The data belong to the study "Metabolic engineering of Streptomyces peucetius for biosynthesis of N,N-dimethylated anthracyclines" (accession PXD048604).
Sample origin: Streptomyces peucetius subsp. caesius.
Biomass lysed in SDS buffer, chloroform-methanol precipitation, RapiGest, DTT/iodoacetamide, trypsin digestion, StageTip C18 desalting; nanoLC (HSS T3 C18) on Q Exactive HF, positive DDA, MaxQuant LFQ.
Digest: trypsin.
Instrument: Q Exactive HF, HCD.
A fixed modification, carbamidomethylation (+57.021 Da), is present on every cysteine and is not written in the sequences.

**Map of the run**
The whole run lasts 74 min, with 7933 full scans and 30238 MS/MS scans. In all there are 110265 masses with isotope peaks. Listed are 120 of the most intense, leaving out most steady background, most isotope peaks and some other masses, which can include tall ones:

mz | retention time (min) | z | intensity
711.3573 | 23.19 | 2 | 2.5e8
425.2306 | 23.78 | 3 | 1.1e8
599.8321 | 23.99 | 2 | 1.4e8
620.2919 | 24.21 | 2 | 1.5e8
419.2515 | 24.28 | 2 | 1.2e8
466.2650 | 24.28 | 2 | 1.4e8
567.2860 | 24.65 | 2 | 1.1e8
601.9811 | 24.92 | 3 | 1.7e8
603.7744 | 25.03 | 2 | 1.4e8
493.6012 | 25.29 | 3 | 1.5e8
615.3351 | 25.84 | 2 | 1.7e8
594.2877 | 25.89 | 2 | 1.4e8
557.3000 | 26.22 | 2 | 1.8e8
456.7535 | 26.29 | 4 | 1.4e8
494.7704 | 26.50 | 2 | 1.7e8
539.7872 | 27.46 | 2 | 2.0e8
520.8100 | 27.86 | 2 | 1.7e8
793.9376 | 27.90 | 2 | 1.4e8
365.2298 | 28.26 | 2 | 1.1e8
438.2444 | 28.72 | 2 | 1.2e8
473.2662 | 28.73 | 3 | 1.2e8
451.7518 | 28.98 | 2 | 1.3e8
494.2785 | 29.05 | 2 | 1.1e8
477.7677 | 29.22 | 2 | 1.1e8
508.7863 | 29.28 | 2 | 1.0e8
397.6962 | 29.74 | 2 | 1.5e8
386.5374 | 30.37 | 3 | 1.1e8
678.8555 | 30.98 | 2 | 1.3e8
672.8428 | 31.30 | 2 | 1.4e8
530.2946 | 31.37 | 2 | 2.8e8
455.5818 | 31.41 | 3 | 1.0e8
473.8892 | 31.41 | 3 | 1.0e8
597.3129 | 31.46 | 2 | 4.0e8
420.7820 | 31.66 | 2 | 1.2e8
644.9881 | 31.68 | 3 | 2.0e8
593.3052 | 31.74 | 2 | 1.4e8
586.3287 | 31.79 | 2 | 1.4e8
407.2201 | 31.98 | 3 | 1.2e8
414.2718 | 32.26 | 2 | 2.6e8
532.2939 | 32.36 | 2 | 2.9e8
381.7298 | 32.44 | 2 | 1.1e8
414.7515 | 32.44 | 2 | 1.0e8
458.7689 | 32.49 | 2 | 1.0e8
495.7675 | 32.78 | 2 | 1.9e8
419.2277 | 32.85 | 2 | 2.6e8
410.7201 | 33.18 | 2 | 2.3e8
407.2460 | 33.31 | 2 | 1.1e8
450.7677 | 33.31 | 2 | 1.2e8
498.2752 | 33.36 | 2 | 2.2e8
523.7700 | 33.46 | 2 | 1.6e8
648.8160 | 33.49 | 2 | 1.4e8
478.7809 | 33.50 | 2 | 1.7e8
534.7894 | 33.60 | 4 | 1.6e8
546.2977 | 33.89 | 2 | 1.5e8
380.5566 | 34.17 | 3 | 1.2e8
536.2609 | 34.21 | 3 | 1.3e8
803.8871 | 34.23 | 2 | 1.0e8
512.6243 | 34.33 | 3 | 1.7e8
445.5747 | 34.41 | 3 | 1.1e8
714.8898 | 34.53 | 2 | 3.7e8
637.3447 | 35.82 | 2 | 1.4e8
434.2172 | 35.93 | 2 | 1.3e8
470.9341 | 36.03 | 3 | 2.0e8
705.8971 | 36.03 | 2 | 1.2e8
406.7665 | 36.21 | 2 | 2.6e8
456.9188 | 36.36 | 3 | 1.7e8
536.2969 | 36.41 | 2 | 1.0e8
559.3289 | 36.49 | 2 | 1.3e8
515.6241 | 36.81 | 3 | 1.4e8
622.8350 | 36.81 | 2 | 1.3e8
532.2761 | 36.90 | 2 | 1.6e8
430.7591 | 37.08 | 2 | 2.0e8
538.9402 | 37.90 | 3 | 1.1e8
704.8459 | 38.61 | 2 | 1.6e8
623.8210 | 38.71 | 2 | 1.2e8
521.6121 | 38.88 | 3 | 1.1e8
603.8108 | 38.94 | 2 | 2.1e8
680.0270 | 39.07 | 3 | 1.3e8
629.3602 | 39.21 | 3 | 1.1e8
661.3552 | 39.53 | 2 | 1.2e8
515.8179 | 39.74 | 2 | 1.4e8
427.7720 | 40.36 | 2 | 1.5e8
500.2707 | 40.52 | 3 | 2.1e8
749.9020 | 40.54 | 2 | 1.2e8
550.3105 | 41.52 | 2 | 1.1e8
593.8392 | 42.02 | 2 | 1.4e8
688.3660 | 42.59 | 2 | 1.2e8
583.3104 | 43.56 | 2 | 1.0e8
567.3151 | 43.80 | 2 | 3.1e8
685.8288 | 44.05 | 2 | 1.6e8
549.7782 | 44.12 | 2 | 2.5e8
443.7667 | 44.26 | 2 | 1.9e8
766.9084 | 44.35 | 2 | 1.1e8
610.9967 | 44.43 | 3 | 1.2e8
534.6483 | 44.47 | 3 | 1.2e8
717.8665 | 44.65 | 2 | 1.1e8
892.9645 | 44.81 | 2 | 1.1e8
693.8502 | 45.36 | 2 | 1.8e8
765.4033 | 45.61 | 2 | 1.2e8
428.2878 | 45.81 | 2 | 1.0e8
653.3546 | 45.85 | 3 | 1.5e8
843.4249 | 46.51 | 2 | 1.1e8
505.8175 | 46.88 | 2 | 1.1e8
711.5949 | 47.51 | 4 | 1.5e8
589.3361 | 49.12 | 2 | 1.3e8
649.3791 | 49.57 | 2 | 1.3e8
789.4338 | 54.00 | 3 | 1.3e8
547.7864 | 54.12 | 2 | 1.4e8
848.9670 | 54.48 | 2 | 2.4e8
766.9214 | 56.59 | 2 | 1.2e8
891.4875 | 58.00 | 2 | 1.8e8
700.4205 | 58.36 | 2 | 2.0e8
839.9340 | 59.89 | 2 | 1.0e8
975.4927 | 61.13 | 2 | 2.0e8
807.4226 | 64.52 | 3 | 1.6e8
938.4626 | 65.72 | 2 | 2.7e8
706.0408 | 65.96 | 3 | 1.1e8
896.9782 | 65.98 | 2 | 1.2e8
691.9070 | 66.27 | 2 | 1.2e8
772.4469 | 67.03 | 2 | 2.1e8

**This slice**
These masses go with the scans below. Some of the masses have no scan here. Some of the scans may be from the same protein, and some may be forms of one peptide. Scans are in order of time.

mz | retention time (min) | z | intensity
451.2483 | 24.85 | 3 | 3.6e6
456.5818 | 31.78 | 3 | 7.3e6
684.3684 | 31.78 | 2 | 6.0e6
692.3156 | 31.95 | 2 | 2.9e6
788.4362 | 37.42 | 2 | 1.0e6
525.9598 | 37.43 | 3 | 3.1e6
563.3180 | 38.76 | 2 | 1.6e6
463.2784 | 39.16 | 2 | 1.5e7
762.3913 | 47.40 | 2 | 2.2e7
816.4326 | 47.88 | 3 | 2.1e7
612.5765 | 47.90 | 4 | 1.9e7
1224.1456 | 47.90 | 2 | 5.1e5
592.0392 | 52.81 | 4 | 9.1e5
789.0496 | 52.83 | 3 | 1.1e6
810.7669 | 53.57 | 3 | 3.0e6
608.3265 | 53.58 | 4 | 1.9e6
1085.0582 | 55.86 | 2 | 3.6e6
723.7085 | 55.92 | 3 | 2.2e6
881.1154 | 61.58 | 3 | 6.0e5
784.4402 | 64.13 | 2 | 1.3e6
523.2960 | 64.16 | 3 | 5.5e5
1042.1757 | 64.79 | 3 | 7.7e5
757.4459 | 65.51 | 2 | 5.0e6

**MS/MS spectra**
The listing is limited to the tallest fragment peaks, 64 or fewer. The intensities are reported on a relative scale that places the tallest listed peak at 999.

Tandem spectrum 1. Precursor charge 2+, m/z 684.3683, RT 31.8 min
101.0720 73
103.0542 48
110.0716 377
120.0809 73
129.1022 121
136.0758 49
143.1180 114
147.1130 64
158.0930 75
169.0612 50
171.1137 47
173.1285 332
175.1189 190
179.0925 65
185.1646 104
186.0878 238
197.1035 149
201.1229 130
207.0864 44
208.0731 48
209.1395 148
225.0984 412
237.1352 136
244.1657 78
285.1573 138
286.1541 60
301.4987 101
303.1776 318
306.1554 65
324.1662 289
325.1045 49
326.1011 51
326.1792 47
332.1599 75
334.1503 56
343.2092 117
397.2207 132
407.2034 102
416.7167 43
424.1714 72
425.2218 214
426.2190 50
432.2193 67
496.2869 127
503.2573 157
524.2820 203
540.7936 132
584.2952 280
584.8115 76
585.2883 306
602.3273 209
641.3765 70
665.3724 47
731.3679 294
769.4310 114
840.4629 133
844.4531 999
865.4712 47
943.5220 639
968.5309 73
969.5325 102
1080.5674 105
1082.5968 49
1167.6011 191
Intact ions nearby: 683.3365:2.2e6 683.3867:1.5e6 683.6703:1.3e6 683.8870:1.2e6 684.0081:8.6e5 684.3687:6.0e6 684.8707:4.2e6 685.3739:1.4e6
Marked peaks:
- y1 +R, 175.1189
- y2 +Q, 303.1776
- y3 +E, 432.2193
- y4 +A, 503.2573
- y5 +V, 602.3273
- y6 +E, 731.3679
- y7 +L, 844.4531
- y8 +V, 943.5220
- y9++ +H, 540.7936
- y10 +S, 1167.6011
- b2 +TV, 201.1229
- b5 +SHV, 524.2820
- b8 +LEV, 865.4712
- y1-NH3, 158.0930
- y2-NH3, 286.1541
- b4-H2O, 407.2034
- a2, 173.1285
- a5, 496.2869
- int VA-CO, 143.1180
- int VA, 171.1137
- int SH-CO, 197.1035
- int SH-H2O, 207.0864
- int HV-CO, 209.1395
- int SH, 225.0984
- int HV, 237.1352
- int VSH-H2O, 306.1554
- int VSH, 324.1662
- imm Q, 101.0720
- imm H, 110.0716
Top hit: TVSHVLEVAEQR [firm]

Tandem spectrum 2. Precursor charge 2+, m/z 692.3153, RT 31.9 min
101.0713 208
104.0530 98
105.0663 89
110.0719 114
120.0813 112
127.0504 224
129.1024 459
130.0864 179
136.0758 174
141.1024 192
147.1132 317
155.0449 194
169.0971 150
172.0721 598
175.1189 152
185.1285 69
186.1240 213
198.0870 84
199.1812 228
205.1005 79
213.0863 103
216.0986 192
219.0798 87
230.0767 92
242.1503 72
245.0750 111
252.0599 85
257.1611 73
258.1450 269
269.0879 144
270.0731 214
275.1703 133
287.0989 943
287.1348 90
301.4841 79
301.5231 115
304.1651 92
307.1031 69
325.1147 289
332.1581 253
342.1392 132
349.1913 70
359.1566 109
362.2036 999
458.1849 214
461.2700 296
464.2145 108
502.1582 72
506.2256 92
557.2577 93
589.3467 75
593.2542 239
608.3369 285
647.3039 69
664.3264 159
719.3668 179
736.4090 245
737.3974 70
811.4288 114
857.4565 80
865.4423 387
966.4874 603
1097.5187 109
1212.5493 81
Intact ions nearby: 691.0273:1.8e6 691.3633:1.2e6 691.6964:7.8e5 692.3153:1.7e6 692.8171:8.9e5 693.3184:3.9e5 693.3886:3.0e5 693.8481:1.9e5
Marked peaks:
- y1 +K, 147.1132
- y2 +Q, 275.1703
- y3 +S, 362.2036
- y4 +V, 461.2700
- y5 +F, 608.3369
- y6 +Q, 736.4090
- y7 +E, 865.4423
- y8 +T, 966.4874
- y9 +M, 1097.5187
- y10 +D, 1212.5493
- b2 +GN, 172.0721
- b3 +D, 287.0989
- y1-H2O, 129.1024
- y1-NH3, 130.0864
- y2-H2O, 257.1611
- y2-NH3, 258.1450
- y6-NH3, 719.3668
- b2-NH3, 155.0449
- b3-H2O, 269.0879
- b3-NH3, 270.0731
- b5-NH3, 502.1582
- int SQ-H2O, 198.0870
- int SQ, 216.0986
- int ND, 230.0767
- int TEQ, 359.1566
- int TEQF, 506.2256
- imm Q, 101.0713
- imm M, 104.0530
- imm F, 120.0813
Top hit: GNDMTEQFVSQK [firm]

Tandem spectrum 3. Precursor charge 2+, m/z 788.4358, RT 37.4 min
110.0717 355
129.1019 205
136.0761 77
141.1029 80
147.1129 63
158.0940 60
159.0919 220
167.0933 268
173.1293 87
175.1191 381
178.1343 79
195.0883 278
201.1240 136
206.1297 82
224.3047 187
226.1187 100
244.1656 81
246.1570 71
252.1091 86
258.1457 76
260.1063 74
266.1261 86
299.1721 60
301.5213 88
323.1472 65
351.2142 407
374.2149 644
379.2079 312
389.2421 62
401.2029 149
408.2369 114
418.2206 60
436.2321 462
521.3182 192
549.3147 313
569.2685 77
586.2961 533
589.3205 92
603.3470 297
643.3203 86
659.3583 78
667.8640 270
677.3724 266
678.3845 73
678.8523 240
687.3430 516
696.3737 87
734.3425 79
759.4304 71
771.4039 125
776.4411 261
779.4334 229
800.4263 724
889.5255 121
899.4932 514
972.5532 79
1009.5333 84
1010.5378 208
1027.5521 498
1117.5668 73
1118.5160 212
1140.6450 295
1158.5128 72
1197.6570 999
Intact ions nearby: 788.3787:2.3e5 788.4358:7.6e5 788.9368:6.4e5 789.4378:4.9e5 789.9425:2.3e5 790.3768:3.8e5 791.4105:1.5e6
Marked peaks:
- y1 +R, 175.1191
- y4 +AAG, 374.2149
- y6 +PD, 586.2961
- y7 +T, 687.3430
- y8 +L, 800.4263
- y9 +V, 899.4932
- y10 +Q, 1027.5521
- y11 +L, 1140.6450
- y12 +G, 1197.6570
- y13++ +H, 667.8640
- y14++ +G, 696.3737
- b4, 379.2079
- b5 +G, 436.2321
- b6 +L, 549.3147
- b7 +Q, 677.3724
- b8 +V, 776.4411
- b9 +L, 889.5255
- y1-NH3, 158.0940
- y6-NH3, 569.2685
- y10-H2O, 1009.5333
- b5-H2O, 418.2206
- b7-H2O, 659.3583
- b10-H2O, 972.5532
- a4, 351.2142
- a5, 408.2369
- a6, 521.3182
- p-H2O++, 779.4334
- int GH-CO, 167.0933
- int GH, 195.0883
- int GHG, 252.1091
- int AGH, 266.1261
- int GLQ, 299.1721
- int AGHG, 323.1472
- imm H, 110.0717
Top hit: LAGHGLQVLTPDAAGR [firm]

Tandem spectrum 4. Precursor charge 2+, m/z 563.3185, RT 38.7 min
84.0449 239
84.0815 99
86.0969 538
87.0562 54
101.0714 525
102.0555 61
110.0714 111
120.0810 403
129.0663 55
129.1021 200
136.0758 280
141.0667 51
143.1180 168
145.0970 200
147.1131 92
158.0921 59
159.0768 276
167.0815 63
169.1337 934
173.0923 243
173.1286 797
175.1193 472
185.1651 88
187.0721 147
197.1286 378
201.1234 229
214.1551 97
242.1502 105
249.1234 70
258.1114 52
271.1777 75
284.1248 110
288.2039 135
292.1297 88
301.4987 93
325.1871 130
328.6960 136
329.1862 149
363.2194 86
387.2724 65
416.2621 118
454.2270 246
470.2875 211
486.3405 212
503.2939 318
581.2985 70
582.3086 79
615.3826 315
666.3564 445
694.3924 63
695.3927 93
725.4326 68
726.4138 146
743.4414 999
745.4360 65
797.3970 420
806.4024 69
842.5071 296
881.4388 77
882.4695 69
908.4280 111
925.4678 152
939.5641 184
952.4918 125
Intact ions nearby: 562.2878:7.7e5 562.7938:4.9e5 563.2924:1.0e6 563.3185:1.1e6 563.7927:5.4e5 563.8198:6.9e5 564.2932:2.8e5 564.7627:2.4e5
Marked peaks:
- y1 +R, 175.1193
- y2 +L, 288.2039
- y3 +V, 387.2724
- y4 +V, 486.3405
- y5 +E, 615.3826
- y6 +Q, 743.4414
- y7 +V, 842.5071
- y8 +P, 939.5641
- y8++, 470.2875
- b2 +DA, 187.0721
- b3 +P, 284.1248
- y1-NH3, 158.0921
- y2-NH3, 271.1777
- y6-H2O, 725.4326
- y6-NH3, 726.4138
- y6-H2O++, 363.2194
- a2, 159.0768
- int PVQ, 325.1871
- int PVQE, 454.2270
- imm E-H2O, 84.0449
- imm L/I, 86.0969
- imm Q, 101.0714
- imm E, 102.0555
Top hit: DAPVQEVVLR [firm]
Likely co-fragmented peptide: SLQMYSGALR (2+, m/z 563.29): b2 201.1234, y4 416.2621, y5 503.2939, y6 666.3564, y7 797.3970

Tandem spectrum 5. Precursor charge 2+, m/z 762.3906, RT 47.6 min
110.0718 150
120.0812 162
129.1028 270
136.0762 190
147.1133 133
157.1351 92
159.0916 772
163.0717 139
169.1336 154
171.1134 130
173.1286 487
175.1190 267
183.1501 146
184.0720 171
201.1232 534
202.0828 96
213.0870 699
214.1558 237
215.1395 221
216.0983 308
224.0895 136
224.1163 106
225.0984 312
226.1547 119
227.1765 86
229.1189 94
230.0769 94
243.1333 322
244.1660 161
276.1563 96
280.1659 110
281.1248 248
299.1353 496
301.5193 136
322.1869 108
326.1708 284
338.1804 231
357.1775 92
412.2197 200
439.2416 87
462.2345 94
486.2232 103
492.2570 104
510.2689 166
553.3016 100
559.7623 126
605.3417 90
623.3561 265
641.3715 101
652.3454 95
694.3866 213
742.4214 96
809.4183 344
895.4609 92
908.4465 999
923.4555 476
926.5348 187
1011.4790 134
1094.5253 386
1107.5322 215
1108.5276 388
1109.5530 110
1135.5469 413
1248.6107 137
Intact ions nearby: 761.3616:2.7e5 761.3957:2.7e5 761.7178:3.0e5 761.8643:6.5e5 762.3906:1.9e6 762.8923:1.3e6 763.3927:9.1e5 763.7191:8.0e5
Marked peaks:
- y2 +SG, 163.0717
- y3 +L, 276.1563
- b2 +SH, 225.0984
- b3 +L, 338.1804
- b5 +TA, 510.2689
- b6 +L, 623.3561
- b7 +A, 694.3866
- b8 +D, 809.4183
- b9 +N, 923.4555
- b9++, 462.2345
- b11 +PD, 1135.5469
- b12 +L, 1248.6107
- b5-H2O, 492.2570
- b6-H2O, 605.3417
- b11-NH3++, 559.7623
- a9, 895.4609
- int PDL, 326.1708
- imm H, 110.0718
Top hit: SHLTALADNPDLLSG [firm]

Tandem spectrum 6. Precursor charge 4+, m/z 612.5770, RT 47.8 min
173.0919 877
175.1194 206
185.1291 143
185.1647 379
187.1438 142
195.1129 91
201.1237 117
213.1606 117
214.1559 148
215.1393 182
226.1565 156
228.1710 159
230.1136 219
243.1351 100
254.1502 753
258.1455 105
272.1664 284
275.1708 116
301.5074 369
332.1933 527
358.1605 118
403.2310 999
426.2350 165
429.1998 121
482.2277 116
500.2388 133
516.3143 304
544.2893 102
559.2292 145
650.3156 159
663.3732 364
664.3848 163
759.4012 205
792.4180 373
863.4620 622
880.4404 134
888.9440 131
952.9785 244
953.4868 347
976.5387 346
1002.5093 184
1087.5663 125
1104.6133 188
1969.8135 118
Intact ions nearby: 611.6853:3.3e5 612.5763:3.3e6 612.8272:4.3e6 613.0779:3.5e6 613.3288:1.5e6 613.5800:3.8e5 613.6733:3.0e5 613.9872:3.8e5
Marked peaks:
- y2 +QK, 275.1708
- y3 +G, 332.1933
- y4 +A, 403.2310
- y5 +L, 516.3143
- y6 +F, 663.3732
- y7 +E, 792.4180
- y8 +A, 863.4620
- y9 +L, 976.5387
- y10 +Q, 1104.6133
- y17++, 888.9440
- y18++ +K, 952.9785
- y19++ +V, 1002.5093
- b2 +TA, 173.0919
- b3 +G, 230.1136
- y2-NH3, 258.1455
- y10-NH3, 1087.5663
- y10-NH3++, 544.2893
- y17-NH3++, 880.4404
- b5-H2O, 426.2350
- int LA, 185.1291
- int IV-CO, 185.1647
- int TI-CO, 187.1438
- int IV, 213.1606
- int TI, 215.1393
- int VK, 228.1710
- y18++ 13C, 953.4868
Top hit: TAGTIVKDEGEGGKQLAEFLAGQK [firm]

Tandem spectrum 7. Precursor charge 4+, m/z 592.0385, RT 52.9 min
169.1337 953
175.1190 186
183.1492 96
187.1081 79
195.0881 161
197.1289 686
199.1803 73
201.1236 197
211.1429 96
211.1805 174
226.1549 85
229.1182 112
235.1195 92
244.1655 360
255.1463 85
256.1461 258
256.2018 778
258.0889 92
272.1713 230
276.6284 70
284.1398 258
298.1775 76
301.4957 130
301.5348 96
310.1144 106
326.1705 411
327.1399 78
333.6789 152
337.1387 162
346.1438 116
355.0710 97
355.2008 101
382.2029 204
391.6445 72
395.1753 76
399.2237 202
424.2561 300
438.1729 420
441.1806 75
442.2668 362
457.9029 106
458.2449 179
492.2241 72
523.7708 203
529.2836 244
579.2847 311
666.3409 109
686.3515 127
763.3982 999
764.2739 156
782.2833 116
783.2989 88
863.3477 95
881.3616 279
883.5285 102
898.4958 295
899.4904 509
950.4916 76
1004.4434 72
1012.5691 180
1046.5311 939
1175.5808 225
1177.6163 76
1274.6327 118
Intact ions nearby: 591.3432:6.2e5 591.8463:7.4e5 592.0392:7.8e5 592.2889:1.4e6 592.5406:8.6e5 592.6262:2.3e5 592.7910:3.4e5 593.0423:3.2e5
Marked peaks:
- y1 +R, 175.1190
- y2 +P, 272.1713
- y3 +W, 458.2449
- y4 +A, 529.2836
- y5 +H, 666.3409
- y5++, 333.6789
- y6 +P, 763.3982
- y6++, 382.2029
- y8 +PW, 1046.5311
- y8++, 523.7708
- y9 +E, 1175.5808
- y10 +V, 1274.6327
- y11++ +P, 686.3515
- y11+++, 457.9029
- b2 +GH, 195.0881
- b3 +D, 310.1144
- b4 +Q, 438.1729
- b7 +PCS, 782.2833
- b7++, 391.6445
- b8 +V, 881.3616
- b8++, 441.1806
- y2-NH3, 255.1463
- y9-H2O++, 579.2847
- b7-H2O, 764.2739
- b8-H2O, 863.3477
- int PV-CO, 169.1337
- int LP-CO, 183.1492
- int SV, 187.1081
- int PV, 197.1289
- int VE-CO, 201.1236
- int LP, 211.1429
- int VE, 229.1182
- int PH, 235.1195
- int PW-CO, 256.1461
- int PC, 258.0889
- int PW, 284.1398
- int PVE, 326.1705
Top hit: GHDQPCSVLPVEPWPHAWPR [firm]

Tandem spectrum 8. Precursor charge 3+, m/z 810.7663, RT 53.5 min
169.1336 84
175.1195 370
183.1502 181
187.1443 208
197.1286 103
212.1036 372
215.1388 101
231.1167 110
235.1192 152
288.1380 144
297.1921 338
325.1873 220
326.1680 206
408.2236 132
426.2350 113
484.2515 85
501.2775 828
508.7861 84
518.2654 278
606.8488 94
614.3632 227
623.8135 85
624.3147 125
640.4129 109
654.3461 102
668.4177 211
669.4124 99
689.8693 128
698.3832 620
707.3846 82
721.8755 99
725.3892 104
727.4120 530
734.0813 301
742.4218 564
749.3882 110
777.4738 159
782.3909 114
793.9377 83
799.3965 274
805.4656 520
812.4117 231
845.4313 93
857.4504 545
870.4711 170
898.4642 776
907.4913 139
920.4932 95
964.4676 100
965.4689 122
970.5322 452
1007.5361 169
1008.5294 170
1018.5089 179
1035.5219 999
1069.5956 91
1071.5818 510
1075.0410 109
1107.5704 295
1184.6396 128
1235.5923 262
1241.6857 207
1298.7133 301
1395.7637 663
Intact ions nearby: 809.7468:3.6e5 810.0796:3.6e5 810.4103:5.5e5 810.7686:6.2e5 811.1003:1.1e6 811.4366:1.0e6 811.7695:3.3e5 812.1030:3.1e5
Marked peaks:
- y1 +R, 175.1195
- y5, 501.2775
- y6 +L, 614.3632
- y7 +Q, 742.4218
- y8 +D, 857.4504
- y9 +L, 970.5322
- y10 +T, 1071.5818
- y12 +GL, 1241.6857
- y13 +G, 1298.7133
- y14 +P, 1395.7637
- y14++, 698.3832
- y21+++, 734.0813
- b7, 799.3965
- b8 +V, 898.4642
- b9 +H, 1035.5219
- b9++, 518.2654
- b12++ +PGG, 623.8135
- y5-NH3, 484.2515
- y7-NH3, 725.3892
- y14-NH3++, 689.8693
- b14-H2O++, 721.8755
- a8, 870.4711
- int LT-CO, 187.1443
- int LT-H2O, 197.1286
- int PGG, 212.1036
- int LT, 215.1388
- int HP, 235.1192
- int PGGL, 325.1873
- int PGGLT, 426.2350
- b12++ 13C, 624.3147
Top hit: DDIRDALVHPGGLTLDQLPAGTR [firm]

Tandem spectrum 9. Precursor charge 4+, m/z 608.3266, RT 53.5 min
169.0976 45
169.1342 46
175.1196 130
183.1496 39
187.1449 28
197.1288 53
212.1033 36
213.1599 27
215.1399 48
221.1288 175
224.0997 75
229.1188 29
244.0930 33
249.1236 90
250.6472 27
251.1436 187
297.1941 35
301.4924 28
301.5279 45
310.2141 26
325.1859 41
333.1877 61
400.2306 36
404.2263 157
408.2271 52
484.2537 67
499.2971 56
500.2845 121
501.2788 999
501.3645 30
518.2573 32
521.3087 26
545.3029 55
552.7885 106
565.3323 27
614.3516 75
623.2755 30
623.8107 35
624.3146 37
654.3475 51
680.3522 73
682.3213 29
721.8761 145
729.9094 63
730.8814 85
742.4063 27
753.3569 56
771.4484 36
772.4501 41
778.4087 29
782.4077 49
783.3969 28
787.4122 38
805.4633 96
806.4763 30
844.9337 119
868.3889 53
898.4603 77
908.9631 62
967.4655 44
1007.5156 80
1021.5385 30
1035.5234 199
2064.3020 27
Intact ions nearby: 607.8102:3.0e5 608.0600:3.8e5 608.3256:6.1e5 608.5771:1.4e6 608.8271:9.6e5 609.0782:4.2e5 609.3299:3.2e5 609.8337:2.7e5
The same neutral mass as scan 8, in a different charge state and at about the same time. The peaks in common include that scan's b8, b9, b9++, b12++, y1, y5, y6 and y7.
Marked peaks:
- y1 +R, 175.1196
- y3 +GT, 333.1877
- y4 +A, 404.2263
- y5 +P, 501.2788
- y5++, 251.1436
- y6 +L, 614.3516
- y7 +Q, 742.4063
- b8, 898.4603
- b9 +H, 1035.5234
- b9++, 518.2573
- b12++ +PGG, 623.8107
- b13++ +L, 680.3522
- b14++ +T, 730.8814
- b15++ +L, 787.4122
- b16++ +D, 844.9337
- b17++ +Q, 908.9631
- y5-NH3, 484.2537
- b14-H2O++, 721.8761
- b15-H2O++, 778.4087
- int PA, 169.0976
- int LT-CO, 187.1449
- int LT-H2O, 197.1288
- int PGG, 212.1033
- int LV, 213.1599
- int LT, 215.1399
- int DI, 229.1188
- int DQ, 244.0930
- int PGGL, 325.1859
- b12++ 13C, 624.3146
Top hit: DDIRDALVHPGGLTLDQLPAGTR [firm]

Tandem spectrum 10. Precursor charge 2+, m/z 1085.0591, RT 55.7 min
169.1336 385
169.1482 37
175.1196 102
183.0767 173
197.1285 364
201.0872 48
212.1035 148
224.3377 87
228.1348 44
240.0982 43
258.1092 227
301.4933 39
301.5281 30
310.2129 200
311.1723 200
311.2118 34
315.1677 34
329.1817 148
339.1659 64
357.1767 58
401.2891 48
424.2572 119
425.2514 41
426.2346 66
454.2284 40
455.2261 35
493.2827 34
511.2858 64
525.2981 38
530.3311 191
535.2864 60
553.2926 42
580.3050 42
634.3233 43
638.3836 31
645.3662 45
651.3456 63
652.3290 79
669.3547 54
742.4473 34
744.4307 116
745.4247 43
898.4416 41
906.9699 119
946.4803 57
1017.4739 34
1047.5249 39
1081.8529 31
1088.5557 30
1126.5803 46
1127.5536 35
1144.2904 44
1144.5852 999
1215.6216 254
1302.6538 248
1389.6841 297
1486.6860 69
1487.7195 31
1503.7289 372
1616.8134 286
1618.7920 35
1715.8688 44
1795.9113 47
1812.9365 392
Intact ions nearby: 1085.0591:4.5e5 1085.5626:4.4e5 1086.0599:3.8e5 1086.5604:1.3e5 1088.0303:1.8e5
Marked peaks:
- y1 +R, 175.1196
- y3 +LI, 401.2891
- y4 +E, 530.3311
- y5 +D, 645.3662
- y6 +V, 744.4307
- y8 +SD, 946.4803
- y9 +T, 1047.5249
- y10 +P, 1144.5852
- y11 +A, 1215.6216
- y12 +S, 1302.6538
- y13 +S, 1389.6841
- y14 +N, 1503.7289
- y15 +L, 1616.8134
- y16 +V, 1715.8688
- y17 +P, 1812.9365
- y17++, 906.9699
- b2 +EA, 201.0872
- b3 +G, 258.1092
- b4 +V, 357.1767
- b5 +P, 454.2284
- b6 +V, 553.2926
- y10-H2O, 1126.5803
- y10-NH3, 1127.5536
- y14-NH3, 1486.6860
- y17-NH3, 1795.9113
- b2-H2O, 183.0767
- b3-H2O, 240.0982
- b4-H2O, 339.1659
- b6-H2O, 535.2864
- a4, 329.1817
- a5, 426.2346
- int VP-CO, 169.1336
- int VP, 197.1285
- int LN, 228.1348
- int PVL, 310.2129
- int LNS, 315.1677
- int PVLN, 424.2572
- int PVLNS, 511.2858
Top hit: EAGVPVLNSSAPTSDVDELIR [firm]

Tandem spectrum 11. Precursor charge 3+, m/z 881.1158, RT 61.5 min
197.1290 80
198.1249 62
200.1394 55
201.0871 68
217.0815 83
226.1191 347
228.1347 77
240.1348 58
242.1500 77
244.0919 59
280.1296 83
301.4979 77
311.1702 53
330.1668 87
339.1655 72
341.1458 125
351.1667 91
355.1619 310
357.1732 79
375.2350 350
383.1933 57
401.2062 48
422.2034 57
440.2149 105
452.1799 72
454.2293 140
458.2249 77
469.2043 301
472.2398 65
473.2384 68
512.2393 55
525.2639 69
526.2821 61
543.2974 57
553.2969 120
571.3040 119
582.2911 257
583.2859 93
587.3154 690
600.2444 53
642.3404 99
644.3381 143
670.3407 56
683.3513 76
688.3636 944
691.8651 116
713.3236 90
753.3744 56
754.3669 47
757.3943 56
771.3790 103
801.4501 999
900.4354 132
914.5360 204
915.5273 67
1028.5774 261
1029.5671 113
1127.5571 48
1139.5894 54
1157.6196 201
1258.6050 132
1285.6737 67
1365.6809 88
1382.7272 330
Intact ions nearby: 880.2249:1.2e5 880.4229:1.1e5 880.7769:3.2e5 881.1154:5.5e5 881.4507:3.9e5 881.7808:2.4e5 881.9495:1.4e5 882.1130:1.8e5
Marked peaks:
- y3 +TVR, 375.2350
- y5 +PD, 587.3154
- y6 +T, 688.3636
- y7 +I, 801.4501
- y8 +L, 914.5360
- y9 +N, 1028.5774
- y10 +E, 1157.6196
- y11 +Q, 1285.6737
- y12 +P, 1382.7272
- y12++, 691.8651
- y13++ +M, 757.3943
- b3 +AAV, 242.1500
- b5 +SE, 458.2249
- b6 +L, 571.3040
- b7 +A, 642.3404
- b8 +E, 771.3790
- b9 +E, 900.4354
- b11 +LN, 1127.5571
- b12 +M, 1258.6050
- y4-NH3, 473.2384
- y6-H2O, 670.3407
- y10-H2O, 1139.5894
- y12-NH3, 1365.6809
- y12-NH3++, 683.3513
- b4-H2O, 311.1702
- b5-H2O, 440.2149
- b6-H2O, 553.2969
- b8-H2O, 753.3744
- int PQ-CO, 198.1249
- int LN-CO, 200.1394
- int AE, 201.0871
- int SE, 217.0815
- int PQ, 226.1191
- int LN, 228.1347
- int EN, 244.0919
- int SEL, 330.1668
- int PQE, 355.1619
- int SELA, 401.2062
- int PQEN, 469.2043
- int PQENL, 582.2911
Top hit: AAVSELAEELNMPQENLITPDTVR isolated at M+1 [firm]

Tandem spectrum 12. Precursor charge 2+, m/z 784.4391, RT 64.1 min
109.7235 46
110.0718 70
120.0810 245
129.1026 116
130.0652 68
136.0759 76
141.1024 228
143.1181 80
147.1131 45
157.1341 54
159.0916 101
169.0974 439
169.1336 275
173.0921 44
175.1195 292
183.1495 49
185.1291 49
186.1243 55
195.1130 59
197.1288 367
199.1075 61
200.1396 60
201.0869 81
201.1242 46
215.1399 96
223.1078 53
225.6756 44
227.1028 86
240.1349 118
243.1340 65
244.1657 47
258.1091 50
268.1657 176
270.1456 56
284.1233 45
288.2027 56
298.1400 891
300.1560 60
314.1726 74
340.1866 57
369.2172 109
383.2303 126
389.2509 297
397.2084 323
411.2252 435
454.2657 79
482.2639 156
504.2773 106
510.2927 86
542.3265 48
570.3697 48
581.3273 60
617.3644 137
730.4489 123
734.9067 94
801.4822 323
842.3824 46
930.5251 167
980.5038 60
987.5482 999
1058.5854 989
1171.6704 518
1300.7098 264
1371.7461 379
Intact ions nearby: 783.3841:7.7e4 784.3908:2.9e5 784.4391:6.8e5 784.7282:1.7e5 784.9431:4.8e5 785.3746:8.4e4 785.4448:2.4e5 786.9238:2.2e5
Marked peaks:
- y1 +R, 175.1195
- y2 +L, 288.2027
- y3 +T, 389.2509
- y4 +D, 504.2773
- y5 +L, 617.3644
- y6 +L, 730.4489
- y7 +A, 801.4822
- y8 +E, 930.5251
- y9 +G, 987.5482
- y10 +A, 1058.5854
- y11 +L, 1171.6704
- y12 +E, 1300.7098
- y13 +A, 1371.7461
- y14++ +P, 734.9067
- b2 +VP, 197.1288
- b3 +A, 268.1657
- b4 +E, 397.2084
- b5 +L, 510.2927
- b6 +A, 581.3273
- a2, 169.1336
- int PA-CO, 141.1024
- int LA-CO, 157.1341
- int PA, 169.0974
- int AE-CO, 173.0921
- int LA, 185.1291
- int AE, 201.0869
- int TL, 215.1399
- int EL, 243.1340
- int AGE, 258.1091
- int PAE, 298.1400
- int AEL, 314.1726
- int PAEL, 411.2252
- int PAELA, 482.2639
Top hit: VPAELAGEALLDTLR [firm]

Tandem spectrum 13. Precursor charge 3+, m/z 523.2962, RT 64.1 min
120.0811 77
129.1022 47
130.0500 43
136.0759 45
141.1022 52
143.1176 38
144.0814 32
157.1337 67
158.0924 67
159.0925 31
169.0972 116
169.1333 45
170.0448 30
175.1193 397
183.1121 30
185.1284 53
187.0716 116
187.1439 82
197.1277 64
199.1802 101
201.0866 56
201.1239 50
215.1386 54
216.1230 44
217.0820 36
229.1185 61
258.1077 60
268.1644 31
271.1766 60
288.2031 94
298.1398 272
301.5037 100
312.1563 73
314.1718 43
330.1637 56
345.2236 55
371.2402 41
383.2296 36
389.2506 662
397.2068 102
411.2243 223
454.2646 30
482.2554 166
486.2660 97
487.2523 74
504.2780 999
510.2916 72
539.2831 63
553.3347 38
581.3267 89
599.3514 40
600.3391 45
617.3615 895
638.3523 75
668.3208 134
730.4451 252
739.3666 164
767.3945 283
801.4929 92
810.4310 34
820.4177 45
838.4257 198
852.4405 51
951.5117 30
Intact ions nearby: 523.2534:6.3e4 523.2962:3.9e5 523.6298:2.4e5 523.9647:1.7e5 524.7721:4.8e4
The same neutral mass as scan 12, at another charge and at about the same time. The peaks in common include that scan's b6, y1, y2, y3, y4, y5, y6 and y7.
Marked peaks:
- y1 +R, 175.1193
- y2 +L, 288.2031
- y3 +T, 389.2506
- y4 +D, 504.2780
- y5 +L, 617.3615
- y6 +L, 730.4451
- y7 +A, 801.4929
- b2 +VP, 197.1277
- b3 +A, 268.1644
- b4 +E, 397.2068
- b5 +L, 510.2916
- b6 +A, 581.3267
- b7 +G, 638.3523
- b8 +E, 767.3945
- b9 +A, 838.4257
- b10 +L, 951.5117
- y1-NH3, 158.0924
- y2-NH3, 271.1766
- y3-H2O, 371.2402
- y4-H2O, 486.2660
- y4-NH3, 487.2523
- y5-H2O, 599.3514
- y5-NH3, 600.3391
- b9-H2O, 820.4177
- a2, 169.1333
- a6, 553.3347
- a9, 810.4310
- int PA-CO, 141.1022
- int LA-CO, 157.1337
- int PA, 169.0972
- int LA, 185.1284
- int GE, 187.0716
- int TL-CO, 187.1439
- int AE, 201.0866
- int LD-CO, 201.1239
- int TL, 215.1386
- int DT, 217.0820
- int LD, 229.1185
- int AGE, 258.1077
- int PAE, 298.1398
- int LDT-H2O, 312.1563
- int AEL, 314.1718
- int LDT, 330.1637
- int PAEL, 411.2243
- int PAELAG, 539.2831
Top hit: VPAELAGEALLDTLR [firm]

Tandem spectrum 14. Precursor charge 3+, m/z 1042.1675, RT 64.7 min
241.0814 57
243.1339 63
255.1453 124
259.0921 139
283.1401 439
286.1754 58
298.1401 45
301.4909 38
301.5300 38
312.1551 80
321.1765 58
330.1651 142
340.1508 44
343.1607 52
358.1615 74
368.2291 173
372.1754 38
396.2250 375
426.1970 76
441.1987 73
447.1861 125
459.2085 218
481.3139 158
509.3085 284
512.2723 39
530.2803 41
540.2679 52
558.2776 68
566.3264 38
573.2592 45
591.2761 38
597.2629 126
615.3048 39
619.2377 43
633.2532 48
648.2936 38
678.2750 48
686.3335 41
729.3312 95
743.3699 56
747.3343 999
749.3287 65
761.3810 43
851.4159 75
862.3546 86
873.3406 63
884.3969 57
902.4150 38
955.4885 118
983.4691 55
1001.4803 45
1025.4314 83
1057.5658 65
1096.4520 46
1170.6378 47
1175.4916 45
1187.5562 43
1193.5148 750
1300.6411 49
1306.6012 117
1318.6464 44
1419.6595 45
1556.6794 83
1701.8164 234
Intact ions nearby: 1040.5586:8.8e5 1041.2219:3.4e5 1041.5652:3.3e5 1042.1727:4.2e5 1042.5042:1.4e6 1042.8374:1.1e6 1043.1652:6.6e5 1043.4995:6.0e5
Marked peaks: no ion series assigned
Top hit: unidentified

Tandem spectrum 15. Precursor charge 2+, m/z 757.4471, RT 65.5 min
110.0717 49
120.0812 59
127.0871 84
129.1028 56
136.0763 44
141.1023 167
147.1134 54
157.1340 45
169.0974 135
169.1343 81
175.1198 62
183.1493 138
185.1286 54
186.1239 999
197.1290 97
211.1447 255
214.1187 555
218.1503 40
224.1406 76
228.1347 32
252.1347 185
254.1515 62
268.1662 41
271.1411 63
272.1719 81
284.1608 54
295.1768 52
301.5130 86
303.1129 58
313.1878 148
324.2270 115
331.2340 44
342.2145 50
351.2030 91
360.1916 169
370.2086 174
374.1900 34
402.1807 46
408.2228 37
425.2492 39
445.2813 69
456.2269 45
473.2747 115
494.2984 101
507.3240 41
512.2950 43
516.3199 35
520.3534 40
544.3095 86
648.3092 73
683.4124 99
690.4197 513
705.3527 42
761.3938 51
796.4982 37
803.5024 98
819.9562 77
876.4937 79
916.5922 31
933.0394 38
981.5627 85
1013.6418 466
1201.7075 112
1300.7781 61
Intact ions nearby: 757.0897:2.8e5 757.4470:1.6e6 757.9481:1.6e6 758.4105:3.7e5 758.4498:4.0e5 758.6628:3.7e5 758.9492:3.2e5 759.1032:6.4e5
Marked peaks:
- y1 +K, 147.1134
- y2 +A, 218.1503
- y3 +L, 331.2340
- y4 +Y, 494.2984
- y6 +PV, 690.4197
- y7 +L, 803.5024
- y8 +L, 916.5922
- y9 +P, 1013.6418
- y9++, 507.3240
- y11 +GM, 1201.7075
- y12 +V, 1300.7781
- b2 +NV, 214.1187
- b3 +V, 313.1878
- b4 +G, 370.2086
- y1-H2O, 129.1028
- b3-H2O, 295.1768
- a2, 186.1239
- a4, 342.2145
- int LA-CO, 157.1340
- int PV-CO, 169.1343
- int PL-CO, 183.1493
- int LA, 185.1286
- int PV, 197.1290
- int PL, 211.1447
- int PLL, 324.2270
- int PVY, 360.1916
- int LPVY, 473.2747
- int PLLPV, 520.3534
- int PLLPVY, 683.4124
- imm Y, 136.0763
Top hit: NVVGMPLLPVYLAK [firm]

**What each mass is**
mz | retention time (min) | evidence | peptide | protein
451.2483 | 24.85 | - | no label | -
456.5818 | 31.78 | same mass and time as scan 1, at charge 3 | TVSHVLEVAEQR | -
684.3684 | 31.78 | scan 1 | TVSHVLEVAEQR | -
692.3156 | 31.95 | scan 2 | GNDMTEQFVSQK | -
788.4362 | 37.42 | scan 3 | LAGHGLQVLTPDAAGR | -
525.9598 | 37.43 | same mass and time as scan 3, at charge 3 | LAGHGLQVLTPDAAGR | -
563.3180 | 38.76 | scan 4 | DAPVQEVVLR | -
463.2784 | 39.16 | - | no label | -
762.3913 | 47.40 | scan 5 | SHLTALADNPDLLSG | -
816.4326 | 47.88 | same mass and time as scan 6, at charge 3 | TAGTIVKDEGEGGKQLAEFLAGQK | -
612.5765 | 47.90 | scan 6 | TAGTIVKDEGEGGKQLAEFLAGQK | -
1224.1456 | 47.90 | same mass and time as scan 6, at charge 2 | TAGTIVKDEGEGGKQLAEFLAGQK | -
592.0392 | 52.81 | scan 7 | GHDQPCSVLPVEPWPHAWPR | -
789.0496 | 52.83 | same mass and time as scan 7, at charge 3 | GHDQPCSVLPVEPWPHAWPR | -
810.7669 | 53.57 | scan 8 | DDIRDALVHPGGLTLDQLPAGTR | -
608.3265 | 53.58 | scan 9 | DDIRDALVHPGGLTLDQLPAGTR | -
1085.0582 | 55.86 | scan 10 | EAGVPVLNSSAPTSDVDELIR | -
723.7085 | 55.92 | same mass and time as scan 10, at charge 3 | EAGVPVLNSSAPTSDVDELIR | -
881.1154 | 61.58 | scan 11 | AAVSELAEELNMPQENLITPDTVR isolated at M+1 | -
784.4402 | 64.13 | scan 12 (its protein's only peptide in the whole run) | VPAELAGEALLDTLR | Zinc metalloprotease (A0ABY6I651) (rests on one peptide)
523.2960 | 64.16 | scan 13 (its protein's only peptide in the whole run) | VPAELAGEALLDTLR | Zinc metalloprotease (A0ABY6I651) (rests on one peptide)
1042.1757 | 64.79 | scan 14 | no label | -
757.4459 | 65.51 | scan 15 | NVVGMPLLPVYLAK | -